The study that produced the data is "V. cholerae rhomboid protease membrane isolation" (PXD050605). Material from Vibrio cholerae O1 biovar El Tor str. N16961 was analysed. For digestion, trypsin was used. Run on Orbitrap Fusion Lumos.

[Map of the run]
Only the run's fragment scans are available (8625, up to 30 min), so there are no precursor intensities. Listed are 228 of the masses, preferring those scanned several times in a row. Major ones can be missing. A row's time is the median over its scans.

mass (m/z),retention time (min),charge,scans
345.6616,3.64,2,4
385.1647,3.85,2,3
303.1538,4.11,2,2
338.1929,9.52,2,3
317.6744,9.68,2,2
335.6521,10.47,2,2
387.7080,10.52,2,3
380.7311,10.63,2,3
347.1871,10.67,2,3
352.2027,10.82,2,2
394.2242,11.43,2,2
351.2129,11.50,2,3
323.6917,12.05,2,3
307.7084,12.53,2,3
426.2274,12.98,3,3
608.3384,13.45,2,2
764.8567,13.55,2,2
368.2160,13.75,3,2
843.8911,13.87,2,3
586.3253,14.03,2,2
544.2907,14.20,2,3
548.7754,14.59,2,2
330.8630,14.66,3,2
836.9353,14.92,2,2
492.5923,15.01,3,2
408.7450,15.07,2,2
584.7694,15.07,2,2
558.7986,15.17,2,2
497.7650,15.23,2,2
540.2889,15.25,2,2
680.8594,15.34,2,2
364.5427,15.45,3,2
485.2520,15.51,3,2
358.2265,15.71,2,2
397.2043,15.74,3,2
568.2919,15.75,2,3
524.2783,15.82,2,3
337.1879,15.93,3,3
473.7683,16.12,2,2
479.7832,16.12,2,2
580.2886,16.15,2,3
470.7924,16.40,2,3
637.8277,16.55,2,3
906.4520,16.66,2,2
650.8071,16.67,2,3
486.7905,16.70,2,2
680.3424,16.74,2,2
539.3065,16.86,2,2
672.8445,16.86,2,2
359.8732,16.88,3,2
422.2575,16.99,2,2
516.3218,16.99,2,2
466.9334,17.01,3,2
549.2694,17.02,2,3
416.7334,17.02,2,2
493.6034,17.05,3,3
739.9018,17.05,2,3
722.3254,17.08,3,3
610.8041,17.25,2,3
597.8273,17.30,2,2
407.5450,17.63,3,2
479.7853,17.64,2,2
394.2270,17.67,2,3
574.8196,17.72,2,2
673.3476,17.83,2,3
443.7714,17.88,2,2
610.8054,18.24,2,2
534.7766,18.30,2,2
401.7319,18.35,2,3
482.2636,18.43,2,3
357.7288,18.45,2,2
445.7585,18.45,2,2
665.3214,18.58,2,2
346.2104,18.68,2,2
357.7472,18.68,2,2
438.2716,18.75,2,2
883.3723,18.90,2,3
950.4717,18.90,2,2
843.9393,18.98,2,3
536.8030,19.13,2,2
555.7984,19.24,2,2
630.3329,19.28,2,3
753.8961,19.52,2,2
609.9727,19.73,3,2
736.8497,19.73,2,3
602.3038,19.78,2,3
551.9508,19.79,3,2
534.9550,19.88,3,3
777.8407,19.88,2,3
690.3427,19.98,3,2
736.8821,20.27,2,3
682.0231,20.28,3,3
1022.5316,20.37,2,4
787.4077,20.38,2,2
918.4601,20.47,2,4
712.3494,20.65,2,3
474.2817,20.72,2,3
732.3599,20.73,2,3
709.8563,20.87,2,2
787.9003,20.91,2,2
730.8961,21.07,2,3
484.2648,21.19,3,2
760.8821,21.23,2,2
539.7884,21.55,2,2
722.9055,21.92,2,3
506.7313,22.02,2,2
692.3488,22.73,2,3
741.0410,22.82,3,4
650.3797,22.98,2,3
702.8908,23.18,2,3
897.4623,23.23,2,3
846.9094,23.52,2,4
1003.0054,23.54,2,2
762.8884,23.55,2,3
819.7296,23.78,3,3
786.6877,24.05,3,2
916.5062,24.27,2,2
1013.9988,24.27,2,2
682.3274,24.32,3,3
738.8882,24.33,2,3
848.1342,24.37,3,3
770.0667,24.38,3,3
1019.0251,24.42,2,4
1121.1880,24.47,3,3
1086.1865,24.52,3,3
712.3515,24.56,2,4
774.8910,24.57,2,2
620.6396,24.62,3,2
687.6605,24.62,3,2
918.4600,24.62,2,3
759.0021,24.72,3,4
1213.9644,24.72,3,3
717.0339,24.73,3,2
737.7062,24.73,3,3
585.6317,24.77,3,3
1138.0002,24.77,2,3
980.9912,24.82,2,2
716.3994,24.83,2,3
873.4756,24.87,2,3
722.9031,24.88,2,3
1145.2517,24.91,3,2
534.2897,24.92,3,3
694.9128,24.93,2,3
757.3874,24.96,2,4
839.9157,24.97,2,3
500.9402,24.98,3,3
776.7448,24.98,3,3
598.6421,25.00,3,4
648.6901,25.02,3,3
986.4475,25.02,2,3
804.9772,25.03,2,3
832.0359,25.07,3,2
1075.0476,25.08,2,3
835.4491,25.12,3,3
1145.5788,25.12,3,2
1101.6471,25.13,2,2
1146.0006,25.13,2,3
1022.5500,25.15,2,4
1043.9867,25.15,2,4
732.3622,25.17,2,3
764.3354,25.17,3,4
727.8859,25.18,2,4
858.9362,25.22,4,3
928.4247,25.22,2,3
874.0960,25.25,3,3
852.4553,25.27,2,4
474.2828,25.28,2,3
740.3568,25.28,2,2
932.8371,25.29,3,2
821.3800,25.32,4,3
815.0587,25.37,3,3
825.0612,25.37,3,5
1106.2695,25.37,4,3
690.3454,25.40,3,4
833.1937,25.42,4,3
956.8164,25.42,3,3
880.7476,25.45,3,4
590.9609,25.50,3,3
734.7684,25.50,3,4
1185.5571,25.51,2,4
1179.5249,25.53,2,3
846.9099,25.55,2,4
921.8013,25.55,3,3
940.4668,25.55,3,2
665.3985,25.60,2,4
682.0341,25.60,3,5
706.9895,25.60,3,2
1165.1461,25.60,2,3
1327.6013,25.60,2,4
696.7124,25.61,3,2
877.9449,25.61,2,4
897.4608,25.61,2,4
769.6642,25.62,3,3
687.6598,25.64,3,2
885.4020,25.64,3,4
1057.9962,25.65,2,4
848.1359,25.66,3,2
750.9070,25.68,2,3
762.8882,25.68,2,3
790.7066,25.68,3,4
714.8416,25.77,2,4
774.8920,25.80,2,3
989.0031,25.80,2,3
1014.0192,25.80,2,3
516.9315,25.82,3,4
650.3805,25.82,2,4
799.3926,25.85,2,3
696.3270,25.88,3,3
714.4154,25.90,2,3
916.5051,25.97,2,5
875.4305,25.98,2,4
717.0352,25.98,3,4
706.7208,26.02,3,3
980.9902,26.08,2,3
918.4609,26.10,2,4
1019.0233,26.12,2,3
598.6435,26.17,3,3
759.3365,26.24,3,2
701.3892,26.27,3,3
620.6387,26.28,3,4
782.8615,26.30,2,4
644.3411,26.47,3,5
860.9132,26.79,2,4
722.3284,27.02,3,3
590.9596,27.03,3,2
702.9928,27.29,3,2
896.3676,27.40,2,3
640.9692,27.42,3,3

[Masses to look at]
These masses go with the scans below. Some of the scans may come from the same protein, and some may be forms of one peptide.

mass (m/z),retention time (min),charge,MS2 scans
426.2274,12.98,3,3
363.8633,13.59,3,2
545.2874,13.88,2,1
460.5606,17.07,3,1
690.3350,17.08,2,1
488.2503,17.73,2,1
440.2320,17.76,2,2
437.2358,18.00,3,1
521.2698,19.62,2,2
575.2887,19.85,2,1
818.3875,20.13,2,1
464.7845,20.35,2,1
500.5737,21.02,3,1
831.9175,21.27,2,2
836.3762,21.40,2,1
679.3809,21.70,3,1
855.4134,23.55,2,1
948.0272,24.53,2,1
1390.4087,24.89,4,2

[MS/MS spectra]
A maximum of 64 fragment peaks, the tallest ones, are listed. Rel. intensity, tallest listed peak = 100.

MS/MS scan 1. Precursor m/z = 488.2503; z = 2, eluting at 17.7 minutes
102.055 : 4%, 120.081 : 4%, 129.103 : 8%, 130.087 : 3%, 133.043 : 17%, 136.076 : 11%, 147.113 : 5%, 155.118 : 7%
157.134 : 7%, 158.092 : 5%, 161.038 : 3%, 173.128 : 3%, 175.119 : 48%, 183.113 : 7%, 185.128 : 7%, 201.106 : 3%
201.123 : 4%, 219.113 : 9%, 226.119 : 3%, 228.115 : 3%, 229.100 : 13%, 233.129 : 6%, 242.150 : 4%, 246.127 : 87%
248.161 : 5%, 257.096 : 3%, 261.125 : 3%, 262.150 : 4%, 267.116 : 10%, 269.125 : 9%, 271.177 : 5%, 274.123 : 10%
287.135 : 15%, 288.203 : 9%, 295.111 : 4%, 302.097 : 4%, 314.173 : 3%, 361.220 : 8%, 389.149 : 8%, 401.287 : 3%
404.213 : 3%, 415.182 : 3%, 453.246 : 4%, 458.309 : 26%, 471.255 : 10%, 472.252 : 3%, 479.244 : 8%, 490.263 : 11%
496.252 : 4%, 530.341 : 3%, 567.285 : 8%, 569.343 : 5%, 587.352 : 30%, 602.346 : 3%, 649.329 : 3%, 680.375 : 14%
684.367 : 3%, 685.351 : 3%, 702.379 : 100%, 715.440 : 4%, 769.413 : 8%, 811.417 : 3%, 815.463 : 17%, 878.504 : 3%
Proposed peptide: C[+57.0215]LDEGIIR (confidence 99%)
Ions assigned:
imm(E): 102.06
a1: 133.04
y1-NH3: 158.09
y1: 175.12
a2: 246.13
y2-NH3: 271.18
b2: 274.12
y2: 288.20
internal DEG: 302.10
b3: 389.15
y3: 401.29
internal LDEG: 415.18
y4: 458.31
parent-H2O 2+: 479.24
y5-H2O: 569.34
y5: 587.35
y6-H2O: 684.37
y6-NH3: 685.35
y6: 702.38
y7: 815.46

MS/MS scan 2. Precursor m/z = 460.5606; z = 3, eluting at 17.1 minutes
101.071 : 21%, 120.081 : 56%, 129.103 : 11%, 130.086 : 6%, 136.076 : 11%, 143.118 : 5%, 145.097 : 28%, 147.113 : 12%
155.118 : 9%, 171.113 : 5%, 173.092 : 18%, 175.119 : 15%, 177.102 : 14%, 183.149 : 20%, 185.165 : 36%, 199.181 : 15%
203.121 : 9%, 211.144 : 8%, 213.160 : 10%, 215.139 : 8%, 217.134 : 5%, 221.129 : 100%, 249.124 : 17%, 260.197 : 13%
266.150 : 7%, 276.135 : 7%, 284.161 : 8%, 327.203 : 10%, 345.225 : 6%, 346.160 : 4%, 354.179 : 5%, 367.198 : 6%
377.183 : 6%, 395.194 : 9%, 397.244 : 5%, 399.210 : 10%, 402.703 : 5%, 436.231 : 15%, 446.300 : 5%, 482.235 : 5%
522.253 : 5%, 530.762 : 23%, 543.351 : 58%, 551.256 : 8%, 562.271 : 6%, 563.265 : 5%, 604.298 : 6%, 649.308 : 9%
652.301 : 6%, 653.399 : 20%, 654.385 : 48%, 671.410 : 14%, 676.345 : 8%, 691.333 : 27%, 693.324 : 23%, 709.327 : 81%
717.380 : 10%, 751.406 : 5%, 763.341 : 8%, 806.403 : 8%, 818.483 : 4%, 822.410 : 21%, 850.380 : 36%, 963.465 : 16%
Proposed peptide: TAFPLSNSYSHR (confidence 99%)
Ions assigned:
imm(F): 120.08
imm(Y): 136.08
a2: 145.10
b2: 173.09
y1: 175.12
y9 3+: 354.18
y3: 399.21
y8 2+: 482.24
y9-NH3 2+: 522.25
y9 2+: 530.76
y4: 562.27
y10 2+: 604.30
y5: 649.31
y6: 763.34
y7: 850.38
y8: 963.47
Probable second peptide in the scan: TFQPSVLK/2 at m/z 460.27, with y1 147.11, b2 249.12, y2 260.20, b3 377.18, y4 446.30, y5 543.35, y6 671.41, y7 818.48

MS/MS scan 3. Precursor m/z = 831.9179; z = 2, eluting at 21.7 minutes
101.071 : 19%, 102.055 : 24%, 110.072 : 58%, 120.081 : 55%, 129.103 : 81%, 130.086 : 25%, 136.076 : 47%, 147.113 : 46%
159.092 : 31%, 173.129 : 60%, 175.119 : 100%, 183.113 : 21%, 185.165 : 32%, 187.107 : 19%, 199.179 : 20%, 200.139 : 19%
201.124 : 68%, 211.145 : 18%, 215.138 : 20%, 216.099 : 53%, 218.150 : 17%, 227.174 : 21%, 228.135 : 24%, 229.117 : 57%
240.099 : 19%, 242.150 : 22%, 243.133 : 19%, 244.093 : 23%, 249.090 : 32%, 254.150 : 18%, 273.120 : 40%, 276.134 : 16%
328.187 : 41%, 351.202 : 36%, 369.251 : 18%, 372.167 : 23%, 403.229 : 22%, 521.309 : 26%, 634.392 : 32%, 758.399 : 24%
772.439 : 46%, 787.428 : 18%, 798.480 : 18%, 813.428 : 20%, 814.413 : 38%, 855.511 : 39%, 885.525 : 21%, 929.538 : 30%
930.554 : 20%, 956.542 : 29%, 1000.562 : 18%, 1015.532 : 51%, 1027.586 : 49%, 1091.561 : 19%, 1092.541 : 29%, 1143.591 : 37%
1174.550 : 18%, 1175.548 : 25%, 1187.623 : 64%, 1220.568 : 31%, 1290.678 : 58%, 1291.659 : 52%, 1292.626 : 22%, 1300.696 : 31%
Proposed peptide: M[+15.9949]TNLC[+57.0215]AAIGVAQLER (confidence 99%)
Ions assigned:
imm(Q): 101.07
imm(E): 102.06
y1: 175.12
b2: 249.09
y14 2+: 758.40
y7: 772.44
y8: 885.53
y9: 956.54
y10: 1027.59
y11: 1187.62
y12: 1300.70

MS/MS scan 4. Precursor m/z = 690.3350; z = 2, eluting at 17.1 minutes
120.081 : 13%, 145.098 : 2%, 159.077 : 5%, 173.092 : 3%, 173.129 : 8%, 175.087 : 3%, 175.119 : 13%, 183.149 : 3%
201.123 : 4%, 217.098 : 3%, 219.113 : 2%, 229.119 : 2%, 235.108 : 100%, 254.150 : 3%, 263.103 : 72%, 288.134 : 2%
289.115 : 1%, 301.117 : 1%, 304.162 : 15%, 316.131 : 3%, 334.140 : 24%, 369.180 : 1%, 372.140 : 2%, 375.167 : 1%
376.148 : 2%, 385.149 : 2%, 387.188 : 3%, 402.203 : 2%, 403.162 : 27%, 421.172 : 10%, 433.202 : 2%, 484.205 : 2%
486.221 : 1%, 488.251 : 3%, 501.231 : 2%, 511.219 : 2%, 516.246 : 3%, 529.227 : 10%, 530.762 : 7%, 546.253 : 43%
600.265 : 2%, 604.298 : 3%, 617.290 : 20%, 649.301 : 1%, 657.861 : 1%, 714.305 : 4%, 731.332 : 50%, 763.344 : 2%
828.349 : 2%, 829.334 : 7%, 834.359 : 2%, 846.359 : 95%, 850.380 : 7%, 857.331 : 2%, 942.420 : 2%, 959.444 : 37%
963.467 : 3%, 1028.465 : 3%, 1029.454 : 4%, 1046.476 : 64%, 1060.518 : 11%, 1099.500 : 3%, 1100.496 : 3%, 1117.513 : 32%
The same neutral mass as scan 2, in a different charge state and at about the same time. Shared peaks include that scan's b2, y1, y5, y6, y7, y8, y9 2+ and y10 2+.
Proposed peptide: TAFPLSNSYSHR (confidence 90%)
Ions assigned:
imm(F): 120.08
a2: 145.10
b2: 173.09
y1: 175.12
y9 2+: 530.76
y10 2+: 604.30
y5: 649.30
y6: 763.34
y7: 850.38
y8: 963.47
y9: 1060.52

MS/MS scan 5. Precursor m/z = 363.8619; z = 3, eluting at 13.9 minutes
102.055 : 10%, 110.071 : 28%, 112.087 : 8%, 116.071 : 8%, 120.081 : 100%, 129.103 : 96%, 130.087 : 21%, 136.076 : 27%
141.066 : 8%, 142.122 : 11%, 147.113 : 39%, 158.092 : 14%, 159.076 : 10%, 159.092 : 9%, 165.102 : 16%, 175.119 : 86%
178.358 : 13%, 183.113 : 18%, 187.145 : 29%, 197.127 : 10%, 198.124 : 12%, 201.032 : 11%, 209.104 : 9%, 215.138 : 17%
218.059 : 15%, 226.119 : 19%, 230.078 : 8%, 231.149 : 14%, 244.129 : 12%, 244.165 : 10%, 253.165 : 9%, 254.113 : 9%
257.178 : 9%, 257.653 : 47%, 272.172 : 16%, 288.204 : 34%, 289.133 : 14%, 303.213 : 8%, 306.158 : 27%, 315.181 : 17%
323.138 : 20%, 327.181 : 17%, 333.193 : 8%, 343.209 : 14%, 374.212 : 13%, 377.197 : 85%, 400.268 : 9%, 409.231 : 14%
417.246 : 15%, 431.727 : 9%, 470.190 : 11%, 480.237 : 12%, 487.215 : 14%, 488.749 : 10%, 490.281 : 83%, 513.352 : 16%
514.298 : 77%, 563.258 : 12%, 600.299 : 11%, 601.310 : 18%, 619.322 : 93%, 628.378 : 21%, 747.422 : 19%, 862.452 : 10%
Proposed peptide: LNDKEIAMR (confidence 99%)
Ions assigned:
imm(E): 102.06
imm(R-NH3): 112.09
y1-NH3: 158.09
y1: 175.12
y2-NH3: 289.13
y2: 306.16
y6 2+: 374.21
y3: 377.20
y7 2+: 431.73
y8-NH3 2+: 480.24
internal NDKE: 487.22
y8 2+: 488.75
y4: 490.28
b5: 600.30
y5-H2O: 601.31
y5: 619.32
y6: 747.42
y7: 862.45

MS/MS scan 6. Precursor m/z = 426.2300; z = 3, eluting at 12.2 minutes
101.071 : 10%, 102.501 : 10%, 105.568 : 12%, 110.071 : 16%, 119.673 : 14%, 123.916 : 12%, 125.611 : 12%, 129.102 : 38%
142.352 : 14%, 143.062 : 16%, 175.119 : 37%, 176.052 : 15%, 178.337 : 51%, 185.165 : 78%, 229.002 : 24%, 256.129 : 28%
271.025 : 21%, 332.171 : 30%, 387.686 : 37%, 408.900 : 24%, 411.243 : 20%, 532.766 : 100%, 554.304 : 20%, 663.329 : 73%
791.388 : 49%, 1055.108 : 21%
Proposed peptide: LVSSVQHDVHR (confidence 99%)
Ions assigned:
imm(Q): 101.07
imm(H): 110.07
y1: 175.12
a2: 185.17
y5 2+: 332.17
y6-NH3 2+: 387.69
y3: 411.24
y9 2+: 532.77
y5: 663.33
y6: 791.39

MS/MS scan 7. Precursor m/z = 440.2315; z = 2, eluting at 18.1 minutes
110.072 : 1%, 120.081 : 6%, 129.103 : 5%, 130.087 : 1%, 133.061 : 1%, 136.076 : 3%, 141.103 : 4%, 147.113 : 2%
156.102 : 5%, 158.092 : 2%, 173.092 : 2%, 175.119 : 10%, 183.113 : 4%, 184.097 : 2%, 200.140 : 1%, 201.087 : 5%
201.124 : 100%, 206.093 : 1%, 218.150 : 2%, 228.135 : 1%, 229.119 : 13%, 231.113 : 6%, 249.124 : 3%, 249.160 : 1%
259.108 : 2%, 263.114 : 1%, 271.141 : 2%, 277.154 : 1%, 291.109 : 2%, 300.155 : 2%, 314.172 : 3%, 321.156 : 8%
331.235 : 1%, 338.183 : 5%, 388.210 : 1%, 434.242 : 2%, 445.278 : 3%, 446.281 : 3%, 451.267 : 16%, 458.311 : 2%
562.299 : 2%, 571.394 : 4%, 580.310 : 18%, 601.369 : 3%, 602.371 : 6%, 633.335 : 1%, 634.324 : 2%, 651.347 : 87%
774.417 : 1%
Proposed peptide: DIAEIYR (confidence 98%)
Ions assigned:
imm(Y): 136.08
y1-NH3: 158.09
internal AE-CO: 173.09
y1: 175.12
internal AE: 201.09
a2: 201.12
b2: 229.12
internal IY-CO: 249.16
internal IY: 277.15
b3: 300.16
internal IAE: 314.17
y2-NH3: 321.16
y2: 338.18
y3-NH3: 434.24
y3: 451.27
y4-H2O: 562.30
y4: 580.31
y5-H2O: 633.34
y5-NH3: 634.32
y5: 651.35

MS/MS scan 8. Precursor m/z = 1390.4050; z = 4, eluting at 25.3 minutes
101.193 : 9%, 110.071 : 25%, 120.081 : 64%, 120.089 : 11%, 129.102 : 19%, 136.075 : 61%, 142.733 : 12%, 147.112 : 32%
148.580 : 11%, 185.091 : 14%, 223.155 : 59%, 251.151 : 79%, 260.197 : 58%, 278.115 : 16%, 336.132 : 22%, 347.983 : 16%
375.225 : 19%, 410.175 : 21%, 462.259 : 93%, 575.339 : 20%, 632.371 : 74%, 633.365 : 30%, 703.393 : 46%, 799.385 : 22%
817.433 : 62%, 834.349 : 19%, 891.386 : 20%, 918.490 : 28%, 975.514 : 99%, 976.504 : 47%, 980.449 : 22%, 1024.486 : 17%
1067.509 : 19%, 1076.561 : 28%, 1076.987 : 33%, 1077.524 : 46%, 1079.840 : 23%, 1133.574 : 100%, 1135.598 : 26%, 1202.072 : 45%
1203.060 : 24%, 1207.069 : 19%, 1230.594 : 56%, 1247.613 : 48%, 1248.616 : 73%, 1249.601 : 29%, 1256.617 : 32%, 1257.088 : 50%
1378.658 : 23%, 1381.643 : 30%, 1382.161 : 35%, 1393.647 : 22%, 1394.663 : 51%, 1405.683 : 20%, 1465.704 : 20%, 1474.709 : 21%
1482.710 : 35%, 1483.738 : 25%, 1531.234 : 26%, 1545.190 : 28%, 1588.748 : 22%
Proposed peptide: unassigned

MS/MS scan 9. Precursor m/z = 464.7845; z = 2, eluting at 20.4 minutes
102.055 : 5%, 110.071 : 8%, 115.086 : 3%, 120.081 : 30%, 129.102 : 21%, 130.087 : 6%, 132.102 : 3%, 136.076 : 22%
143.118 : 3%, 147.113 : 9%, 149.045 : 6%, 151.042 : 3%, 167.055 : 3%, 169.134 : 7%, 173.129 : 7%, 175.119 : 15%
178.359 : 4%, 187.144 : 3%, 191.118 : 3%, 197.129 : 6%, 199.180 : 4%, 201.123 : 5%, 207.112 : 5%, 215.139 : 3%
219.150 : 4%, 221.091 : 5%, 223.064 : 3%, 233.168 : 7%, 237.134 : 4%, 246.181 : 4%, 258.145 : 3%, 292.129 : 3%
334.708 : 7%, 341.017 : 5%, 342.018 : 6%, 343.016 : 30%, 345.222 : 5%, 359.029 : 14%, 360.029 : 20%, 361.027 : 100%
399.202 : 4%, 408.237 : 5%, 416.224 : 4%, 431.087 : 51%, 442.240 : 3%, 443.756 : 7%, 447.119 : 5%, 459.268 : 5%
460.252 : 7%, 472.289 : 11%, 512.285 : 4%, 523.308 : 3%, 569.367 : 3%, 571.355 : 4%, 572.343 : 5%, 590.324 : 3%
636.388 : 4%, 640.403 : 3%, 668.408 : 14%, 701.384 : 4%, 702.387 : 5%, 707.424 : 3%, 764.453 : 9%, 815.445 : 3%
Proposed peptide: FLPVSPIR (confidence 98%)
Ions assigned:
imm(F): 120.08
y1: 175.12
a2: 233.17
y6 2+: 334.71
y4: 472.29
y5: 571.36
y6: 668.41

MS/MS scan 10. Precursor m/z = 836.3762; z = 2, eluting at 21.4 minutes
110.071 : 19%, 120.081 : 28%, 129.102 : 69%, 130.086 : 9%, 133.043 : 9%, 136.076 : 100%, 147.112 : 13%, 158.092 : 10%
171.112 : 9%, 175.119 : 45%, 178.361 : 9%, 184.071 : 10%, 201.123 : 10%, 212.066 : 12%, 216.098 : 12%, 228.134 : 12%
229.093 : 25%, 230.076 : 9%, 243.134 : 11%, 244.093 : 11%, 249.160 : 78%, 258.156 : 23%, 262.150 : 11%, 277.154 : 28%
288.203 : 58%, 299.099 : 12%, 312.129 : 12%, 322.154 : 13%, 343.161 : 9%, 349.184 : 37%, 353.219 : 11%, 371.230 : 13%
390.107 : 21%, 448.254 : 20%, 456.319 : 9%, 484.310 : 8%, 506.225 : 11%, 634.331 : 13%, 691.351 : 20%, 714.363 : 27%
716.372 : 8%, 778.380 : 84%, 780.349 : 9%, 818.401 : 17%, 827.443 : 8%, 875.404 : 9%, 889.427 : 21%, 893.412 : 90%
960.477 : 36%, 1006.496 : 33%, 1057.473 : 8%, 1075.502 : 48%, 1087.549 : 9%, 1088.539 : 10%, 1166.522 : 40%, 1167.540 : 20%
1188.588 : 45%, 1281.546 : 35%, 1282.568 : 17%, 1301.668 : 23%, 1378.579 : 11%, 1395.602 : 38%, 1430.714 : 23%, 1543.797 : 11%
Proposed peptide: YLNDC[+57.0215]IDSGWVSSR (confidence 99%)
Ions assigned:
imm(C(cam)): 133.04
imm(Y): 136.08
y1-NH3: 158.09
y1: 175.12
internal LN: 228.13
internal ND: 230.08
a2: 249.16
y2: 262.15
b2: 277.15
internal LND: 343.16
y3: 349.18
internal NDC[+57.0215]: 390.11
y4: 448.25
b4: 506.23
y5: 634.33
y6: 691.35
y7: 778.38
y8-H2O: 875.40
y8: 893.41
y9: 1006.50
y10: 1166.52
y11: 1281.55
y12-NH3: 1378.58
y12: 1395.60

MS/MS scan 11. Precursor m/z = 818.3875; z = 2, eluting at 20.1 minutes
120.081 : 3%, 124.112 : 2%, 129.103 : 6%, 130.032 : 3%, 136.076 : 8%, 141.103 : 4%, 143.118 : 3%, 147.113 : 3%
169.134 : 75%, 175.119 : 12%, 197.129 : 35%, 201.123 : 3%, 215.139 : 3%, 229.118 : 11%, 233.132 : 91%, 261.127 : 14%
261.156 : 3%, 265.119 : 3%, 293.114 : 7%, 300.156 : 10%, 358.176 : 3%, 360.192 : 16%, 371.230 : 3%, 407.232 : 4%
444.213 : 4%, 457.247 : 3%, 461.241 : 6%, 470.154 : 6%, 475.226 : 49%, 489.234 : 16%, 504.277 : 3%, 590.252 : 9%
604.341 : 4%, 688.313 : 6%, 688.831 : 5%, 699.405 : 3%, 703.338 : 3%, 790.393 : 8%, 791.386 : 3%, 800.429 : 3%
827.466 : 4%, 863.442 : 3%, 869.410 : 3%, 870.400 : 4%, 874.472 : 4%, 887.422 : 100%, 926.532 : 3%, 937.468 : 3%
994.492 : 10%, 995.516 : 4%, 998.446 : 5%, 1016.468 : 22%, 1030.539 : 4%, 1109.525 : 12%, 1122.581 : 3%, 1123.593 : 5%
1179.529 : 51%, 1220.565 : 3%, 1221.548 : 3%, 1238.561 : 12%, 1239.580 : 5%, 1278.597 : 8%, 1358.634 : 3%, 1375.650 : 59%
Proposed peptide: M[+15.9949]IPVYEPSLDGNER (confidence 99%)
Ions assigned:
imm(Y): 136.08
y1: 175.12
b2-CH4SO: 197.13
internal SL: 201.12
internal LD: 229.12
a2: 233.13
b2: 261.13
internal YE-CO: 265.12
internal YE: 293.11
b3: 358.18
internal PVY: 360.19
y8 2+: 444.21
b4: 457.25
y4: 475.23
internal PVYE: 489.23
y5: 590.25
y6: 703.34
y8-H2O: 869.41
y8-NH3: 870.40
y8: 887.42
y9-H2O: 998.45
y9: 1016.47
y10: 1179.53
y11: 1278.60
y12-NH3: 1358.63
y12: 1375.65

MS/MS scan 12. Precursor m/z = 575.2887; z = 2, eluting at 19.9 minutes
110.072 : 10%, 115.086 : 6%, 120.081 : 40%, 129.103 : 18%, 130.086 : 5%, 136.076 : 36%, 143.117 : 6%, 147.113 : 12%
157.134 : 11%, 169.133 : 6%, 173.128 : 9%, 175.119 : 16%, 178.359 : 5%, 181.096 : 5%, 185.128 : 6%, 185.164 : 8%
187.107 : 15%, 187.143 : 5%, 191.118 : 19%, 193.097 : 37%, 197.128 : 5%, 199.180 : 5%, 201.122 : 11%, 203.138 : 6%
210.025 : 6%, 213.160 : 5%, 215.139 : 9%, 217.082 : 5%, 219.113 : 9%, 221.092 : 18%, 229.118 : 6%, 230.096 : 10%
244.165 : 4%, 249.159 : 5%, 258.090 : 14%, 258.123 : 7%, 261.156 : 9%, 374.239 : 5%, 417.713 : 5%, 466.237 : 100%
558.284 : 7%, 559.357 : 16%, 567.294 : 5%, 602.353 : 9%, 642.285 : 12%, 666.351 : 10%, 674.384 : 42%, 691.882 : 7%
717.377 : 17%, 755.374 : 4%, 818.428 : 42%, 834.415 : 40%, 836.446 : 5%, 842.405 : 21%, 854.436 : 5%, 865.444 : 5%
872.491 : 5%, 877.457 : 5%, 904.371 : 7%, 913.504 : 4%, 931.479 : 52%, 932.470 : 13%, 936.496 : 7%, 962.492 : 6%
Proposed peptide: FAPC[+57.0215]DGLLTR (confidence 99%)
Ions assigned:
imm(F): 120.08
y1: 175.12
a2: 191.12
b2: 219.11
y7 2+: 417.71
y8 2+: 466.24
y5: 559.36
y6: 674.38
y7: 834.42

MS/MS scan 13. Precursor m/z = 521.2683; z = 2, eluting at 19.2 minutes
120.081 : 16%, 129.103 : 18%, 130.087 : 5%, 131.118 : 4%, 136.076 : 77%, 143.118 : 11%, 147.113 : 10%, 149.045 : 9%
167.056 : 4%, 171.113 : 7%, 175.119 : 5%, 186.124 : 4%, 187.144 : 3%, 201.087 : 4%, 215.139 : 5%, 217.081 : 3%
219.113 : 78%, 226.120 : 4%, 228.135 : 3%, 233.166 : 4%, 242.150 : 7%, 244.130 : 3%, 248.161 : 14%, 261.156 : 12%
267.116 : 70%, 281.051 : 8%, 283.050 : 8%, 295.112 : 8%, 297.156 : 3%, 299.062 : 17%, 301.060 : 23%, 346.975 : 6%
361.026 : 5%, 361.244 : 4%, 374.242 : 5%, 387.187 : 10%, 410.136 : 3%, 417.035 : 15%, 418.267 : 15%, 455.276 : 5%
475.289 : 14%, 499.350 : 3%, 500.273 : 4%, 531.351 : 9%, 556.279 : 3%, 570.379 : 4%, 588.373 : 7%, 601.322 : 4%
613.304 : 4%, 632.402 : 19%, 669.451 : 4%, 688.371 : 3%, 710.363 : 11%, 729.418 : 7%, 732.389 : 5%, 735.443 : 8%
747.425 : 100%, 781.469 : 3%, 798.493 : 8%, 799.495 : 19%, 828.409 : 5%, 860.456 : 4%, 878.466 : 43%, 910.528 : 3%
Proposed peptide: YMDTLGLTK (confidence 99%)
Ions assigned:
y1-H2O: 129.10
y1-NH3: 130.09
imm(Y): 136.08
y1: 147.11
internal TL-CO: 187.14
internal TL: 215.14
internal DT: 217.08
y2: 248.16
a2: 267.12
b2: 295.11
y3: 361.24
internal DTLG: 387.19
b3: 410.14
y4: 418.27
y5: 531.35
y6: 632.40
y7-H2O: 729.42
y7: 747.43
y8-H2O: 860.46
y8: 878.47
Probable second peptide in the scan: VAEGKDEVFITLNK/3 at m/z 521.62, with b2 171.11, y2 261.16, y3 374.24, y4 475.29, y5 588.37, y6 735.44, b8 828.41

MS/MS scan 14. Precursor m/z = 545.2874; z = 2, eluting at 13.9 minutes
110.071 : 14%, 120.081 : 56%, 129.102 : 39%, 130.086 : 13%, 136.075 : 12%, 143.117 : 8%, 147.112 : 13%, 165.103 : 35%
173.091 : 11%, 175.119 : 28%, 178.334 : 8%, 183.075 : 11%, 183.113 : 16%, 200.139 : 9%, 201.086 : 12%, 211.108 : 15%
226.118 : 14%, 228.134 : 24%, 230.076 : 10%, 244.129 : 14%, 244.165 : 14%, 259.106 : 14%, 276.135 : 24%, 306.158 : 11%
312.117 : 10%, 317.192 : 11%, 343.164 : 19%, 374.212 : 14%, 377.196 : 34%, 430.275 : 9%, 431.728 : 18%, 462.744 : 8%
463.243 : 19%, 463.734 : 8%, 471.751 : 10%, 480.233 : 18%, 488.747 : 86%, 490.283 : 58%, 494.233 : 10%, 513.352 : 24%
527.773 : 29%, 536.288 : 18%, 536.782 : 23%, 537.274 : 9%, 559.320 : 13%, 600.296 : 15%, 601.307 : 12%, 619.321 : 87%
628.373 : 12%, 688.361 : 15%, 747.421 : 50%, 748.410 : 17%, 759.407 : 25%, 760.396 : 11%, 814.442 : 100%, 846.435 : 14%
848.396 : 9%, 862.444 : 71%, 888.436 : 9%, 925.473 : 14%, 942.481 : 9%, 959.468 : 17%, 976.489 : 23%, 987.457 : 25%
Same neutral mass as scan 5, at another charge and at about the same time. Recurring here: scan 5's y3, y4, y5, y6, y6 2+, y7, y7 2+ and y8 2+.
Proposed peptide: LNDKEIAMR (confidence 99%)
Ions assigned:
y1: 175.12
a2: 200.14
b2-NH3: 211.11
b2: 228.13
internal ND: 230.08
internal DK: 244.13
y2: 306.16
b3: 343.16
y6 2+: 374.21
y3: 377.20
y7 2+: 431.73
y8-NH3 2+: 480.23
y8 2+: 488.75
y4: 490.28
parent-H2O 2+: 536.29
parent-NH3 2+: 536.78
b5: 600.30
y5-H2O: 601.31
y5: 619.32
y6: 747.42
y7: 862.44
y8-NH3: 959.47
y8: 976.49
Probable second peptide in the scan: EAEAEEIAAR/2 at m/z 544.76, with b2 201.09, y3 317.19, y4 430.28, y5 559.32, y6 688.36, y8 888.44

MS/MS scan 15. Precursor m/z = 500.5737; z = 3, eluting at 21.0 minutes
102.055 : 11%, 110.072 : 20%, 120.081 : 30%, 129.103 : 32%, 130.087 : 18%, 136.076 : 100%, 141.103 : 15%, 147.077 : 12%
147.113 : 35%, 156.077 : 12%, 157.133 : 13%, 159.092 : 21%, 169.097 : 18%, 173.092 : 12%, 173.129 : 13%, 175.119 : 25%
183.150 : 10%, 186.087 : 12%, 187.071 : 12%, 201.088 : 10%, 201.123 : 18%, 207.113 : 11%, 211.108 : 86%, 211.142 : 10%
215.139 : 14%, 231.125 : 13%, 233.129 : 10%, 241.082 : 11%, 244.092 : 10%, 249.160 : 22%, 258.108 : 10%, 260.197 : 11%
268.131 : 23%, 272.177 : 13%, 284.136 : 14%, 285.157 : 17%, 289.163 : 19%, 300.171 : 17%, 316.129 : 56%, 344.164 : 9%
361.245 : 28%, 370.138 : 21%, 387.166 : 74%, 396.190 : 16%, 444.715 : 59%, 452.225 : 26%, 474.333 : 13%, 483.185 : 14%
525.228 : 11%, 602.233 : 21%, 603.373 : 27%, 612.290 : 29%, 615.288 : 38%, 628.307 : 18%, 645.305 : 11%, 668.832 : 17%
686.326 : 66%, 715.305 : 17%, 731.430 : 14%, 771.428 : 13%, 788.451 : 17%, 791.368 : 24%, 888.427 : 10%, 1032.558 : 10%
Proposed peptide: YWHDLVAYNYR (confidence 99%)
Ions assigned:
imm(H): 110.07
imm(Y): 136.08
imm(W): 159.09
y1: 175.12
y3: 452.23
b4: 602.23
y4: 615.29
y5: 686.33

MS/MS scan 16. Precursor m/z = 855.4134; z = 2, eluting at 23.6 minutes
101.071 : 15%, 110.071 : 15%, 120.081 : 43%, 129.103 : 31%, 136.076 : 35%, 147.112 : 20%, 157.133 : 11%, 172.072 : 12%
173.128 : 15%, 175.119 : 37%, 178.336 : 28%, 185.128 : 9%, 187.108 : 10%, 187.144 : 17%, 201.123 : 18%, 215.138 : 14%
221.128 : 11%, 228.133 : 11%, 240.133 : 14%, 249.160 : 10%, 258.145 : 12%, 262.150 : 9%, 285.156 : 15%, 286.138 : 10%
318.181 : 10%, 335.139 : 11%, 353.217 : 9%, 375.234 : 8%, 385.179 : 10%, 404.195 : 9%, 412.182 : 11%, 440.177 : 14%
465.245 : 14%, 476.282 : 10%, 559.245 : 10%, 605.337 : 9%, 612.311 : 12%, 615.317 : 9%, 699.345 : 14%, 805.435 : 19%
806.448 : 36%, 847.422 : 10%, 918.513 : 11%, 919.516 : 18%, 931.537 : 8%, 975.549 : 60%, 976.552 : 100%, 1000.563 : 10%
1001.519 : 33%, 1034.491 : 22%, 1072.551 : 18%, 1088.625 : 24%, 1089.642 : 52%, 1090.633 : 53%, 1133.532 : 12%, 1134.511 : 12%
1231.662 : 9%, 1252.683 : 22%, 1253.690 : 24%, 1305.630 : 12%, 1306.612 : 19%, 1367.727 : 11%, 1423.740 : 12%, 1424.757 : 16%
Proposed peptide: VGTFGDVSTFSFFGNK (confidence 99%)
Ions assigned:
imm(F): 120.08
a2: 129.10
y1: 147.11
b3-H2O: 240.13
b3: 258.15
y3: 318.18
y4: 465.25
b6-H2O: 559.25
y5: 612.31
y6: 699.35
y9: 1034.49
Probable second peptide in the scan: GDIGNYLGLTVETISR/2 at m/z 854.45, with y1 175.12, y2 262.15, b3 286.14, y3 375.23, y4 476.28, y7 805.44, y9 975.55, y10 1088.63

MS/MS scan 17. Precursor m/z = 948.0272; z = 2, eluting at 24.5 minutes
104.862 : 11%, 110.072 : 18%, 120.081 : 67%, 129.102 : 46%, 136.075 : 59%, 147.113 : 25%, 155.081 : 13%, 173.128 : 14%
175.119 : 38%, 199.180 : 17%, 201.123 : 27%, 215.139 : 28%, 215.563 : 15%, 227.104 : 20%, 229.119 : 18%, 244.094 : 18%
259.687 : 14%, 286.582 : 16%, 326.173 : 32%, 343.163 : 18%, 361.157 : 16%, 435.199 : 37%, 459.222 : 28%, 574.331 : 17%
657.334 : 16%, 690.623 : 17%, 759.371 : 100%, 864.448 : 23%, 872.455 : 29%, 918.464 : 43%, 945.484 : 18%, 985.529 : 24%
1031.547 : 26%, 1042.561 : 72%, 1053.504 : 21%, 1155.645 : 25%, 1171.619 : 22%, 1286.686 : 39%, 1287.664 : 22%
Proposed peptide: LGLPEVMLGLLPGSGGTQR (confidence 90%)
Ions assigned:
y1: 175.12
internal PEV: 326.17
y8: 759.37
y9: 872.46
y11: 1042.56
y12: 1155.65
y13: 1286.69

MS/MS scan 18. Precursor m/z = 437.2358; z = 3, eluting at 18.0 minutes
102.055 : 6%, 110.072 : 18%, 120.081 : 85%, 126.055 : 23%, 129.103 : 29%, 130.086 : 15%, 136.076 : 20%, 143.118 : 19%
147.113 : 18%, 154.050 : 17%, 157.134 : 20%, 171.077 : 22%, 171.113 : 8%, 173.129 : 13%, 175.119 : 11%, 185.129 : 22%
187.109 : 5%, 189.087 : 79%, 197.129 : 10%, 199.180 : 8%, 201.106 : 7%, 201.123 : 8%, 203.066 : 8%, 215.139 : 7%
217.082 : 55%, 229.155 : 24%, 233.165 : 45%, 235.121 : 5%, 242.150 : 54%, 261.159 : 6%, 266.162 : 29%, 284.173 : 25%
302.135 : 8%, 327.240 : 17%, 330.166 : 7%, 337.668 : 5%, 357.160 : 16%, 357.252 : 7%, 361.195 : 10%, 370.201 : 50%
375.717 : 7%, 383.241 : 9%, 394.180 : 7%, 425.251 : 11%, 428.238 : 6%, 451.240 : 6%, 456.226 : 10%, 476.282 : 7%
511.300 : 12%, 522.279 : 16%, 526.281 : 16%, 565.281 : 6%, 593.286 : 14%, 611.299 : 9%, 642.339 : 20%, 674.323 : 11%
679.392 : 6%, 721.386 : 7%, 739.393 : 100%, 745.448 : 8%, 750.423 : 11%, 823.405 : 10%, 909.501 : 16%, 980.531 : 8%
Proposed peptide: SELAGLPMQVHK (confidence 99%)
Ions assigned:
imm(E): 102.06
imm(H): 110.07
y1-H2O: 129.10
y1-NH3: 130.09
y1: 147.11
a2: 189.09
b2: 217.08
internal LAG: 242.15
y2-H2O: 266.16
y2: 284.17
b3: 330.17
internal PMQ: 357.16
y6 2+: 370.20
y3: 383.24
internal PMQV: 456.23
y4: 511.30
internal PMQVH: 593.29
y5: 642.34
y6: 739.39
y8: 909.50
y9: 980.53

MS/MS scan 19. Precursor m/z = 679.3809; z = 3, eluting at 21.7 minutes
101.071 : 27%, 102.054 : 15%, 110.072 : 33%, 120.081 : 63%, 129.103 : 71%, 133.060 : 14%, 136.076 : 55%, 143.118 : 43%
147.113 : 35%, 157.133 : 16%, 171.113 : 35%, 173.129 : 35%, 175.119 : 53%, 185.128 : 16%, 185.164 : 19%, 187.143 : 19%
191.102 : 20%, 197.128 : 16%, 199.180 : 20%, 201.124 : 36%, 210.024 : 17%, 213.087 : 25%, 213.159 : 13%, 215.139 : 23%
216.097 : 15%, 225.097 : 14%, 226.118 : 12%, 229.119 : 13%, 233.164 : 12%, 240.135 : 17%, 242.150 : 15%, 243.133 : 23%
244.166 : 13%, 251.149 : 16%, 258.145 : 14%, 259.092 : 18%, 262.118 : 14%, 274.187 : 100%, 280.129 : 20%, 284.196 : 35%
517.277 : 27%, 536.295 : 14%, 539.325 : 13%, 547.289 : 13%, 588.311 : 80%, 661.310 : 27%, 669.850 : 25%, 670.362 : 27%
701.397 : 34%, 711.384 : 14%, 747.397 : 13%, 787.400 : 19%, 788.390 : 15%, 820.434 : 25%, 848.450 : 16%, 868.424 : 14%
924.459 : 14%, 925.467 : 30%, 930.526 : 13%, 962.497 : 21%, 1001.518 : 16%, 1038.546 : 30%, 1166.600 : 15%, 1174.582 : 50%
Proposed peptide: GLIIHSLKPDNFIAGADVR (confidence 99%)
Ions assigned:
imm(H): 110.07
imm(F): 120.08
a2: 143.12
b2: 171.11
y1: 175.12
internal IAG: 242.15
y2: 274.19
b3: 284.20
y5: 517.28
y6: 588.31
y7: 701.40
y15 2+: 820.43
y8: 848.45
y9: 962.50
y11: 1174.58

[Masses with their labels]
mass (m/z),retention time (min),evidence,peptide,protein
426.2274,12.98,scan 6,LVSSVQHDVHR,rapA
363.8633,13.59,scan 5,LNDKEIAMR,fadJ
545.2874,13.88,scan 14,LNDKEIAMR,fadJ
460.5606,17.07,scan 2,TAFPLSNSYSHR,rfbE
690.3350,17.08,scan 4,TAFPLSNSYSHR,rfbE
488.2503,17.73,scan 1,C[+57.0215]LDEGIIR,fadJ
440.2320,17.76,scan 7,DIAEIYR,rfbE
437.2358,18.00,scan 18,SELAGLPMQVHK,rfbE
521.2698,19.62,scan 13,YMDTLGLTK,fadJ
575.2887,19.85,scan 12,FAPC[+57.0215]DGLLTR,fadJ
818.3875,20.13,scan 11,M[+15.9949]IPVYEPSLDGNER,rfbE
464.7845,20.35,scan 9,FLPVSPIR,rapA
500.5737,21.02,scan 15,YWHDLVAYNYR,rfbE
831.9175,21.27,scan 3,M[+15.9949]TNLC[+57.0215]AAIGVAQLER,rfbE
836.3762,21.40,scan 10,YLNDC[+57.0215]IDSGWVSSR,rfbE
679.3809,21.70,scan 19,GLIIHSLKPDNFIAGADVR,fadJ
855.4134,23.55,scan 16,VGTFGDVSTFSFFGNK,rfbE
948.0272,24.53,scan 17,LGLPEVMLGLLPGSGGTQR,fadJ
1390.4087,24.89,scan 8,no label,-

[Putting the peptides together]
- Scans 1, 5, 12, 13, 14, 17 and 19: 6 peptides of Fatty acid oxidation complex subunit alpha (fadJ, Q9KT58). These scans cover residues 55-73, 137-155, 614-622, 634-641, 666-674 and 690-699 of its 708 residues.
- Scans 2, 3, 4, 7, 10, 11, 15, 16 and 18: 8 peptides of GDP-perosamine synthase (rfbE, Q06953). These scans cover residues 1-14, 16-29, 166-181, 216-241, 251-269 and 327-338 of its 367 residues.
- Scans 6 and 9: 2 peptides of RNA polymerase-associated protein RapA (rapA, Q9KP70). These scans cover residues 836-843 and 877-887 of its 969 residues.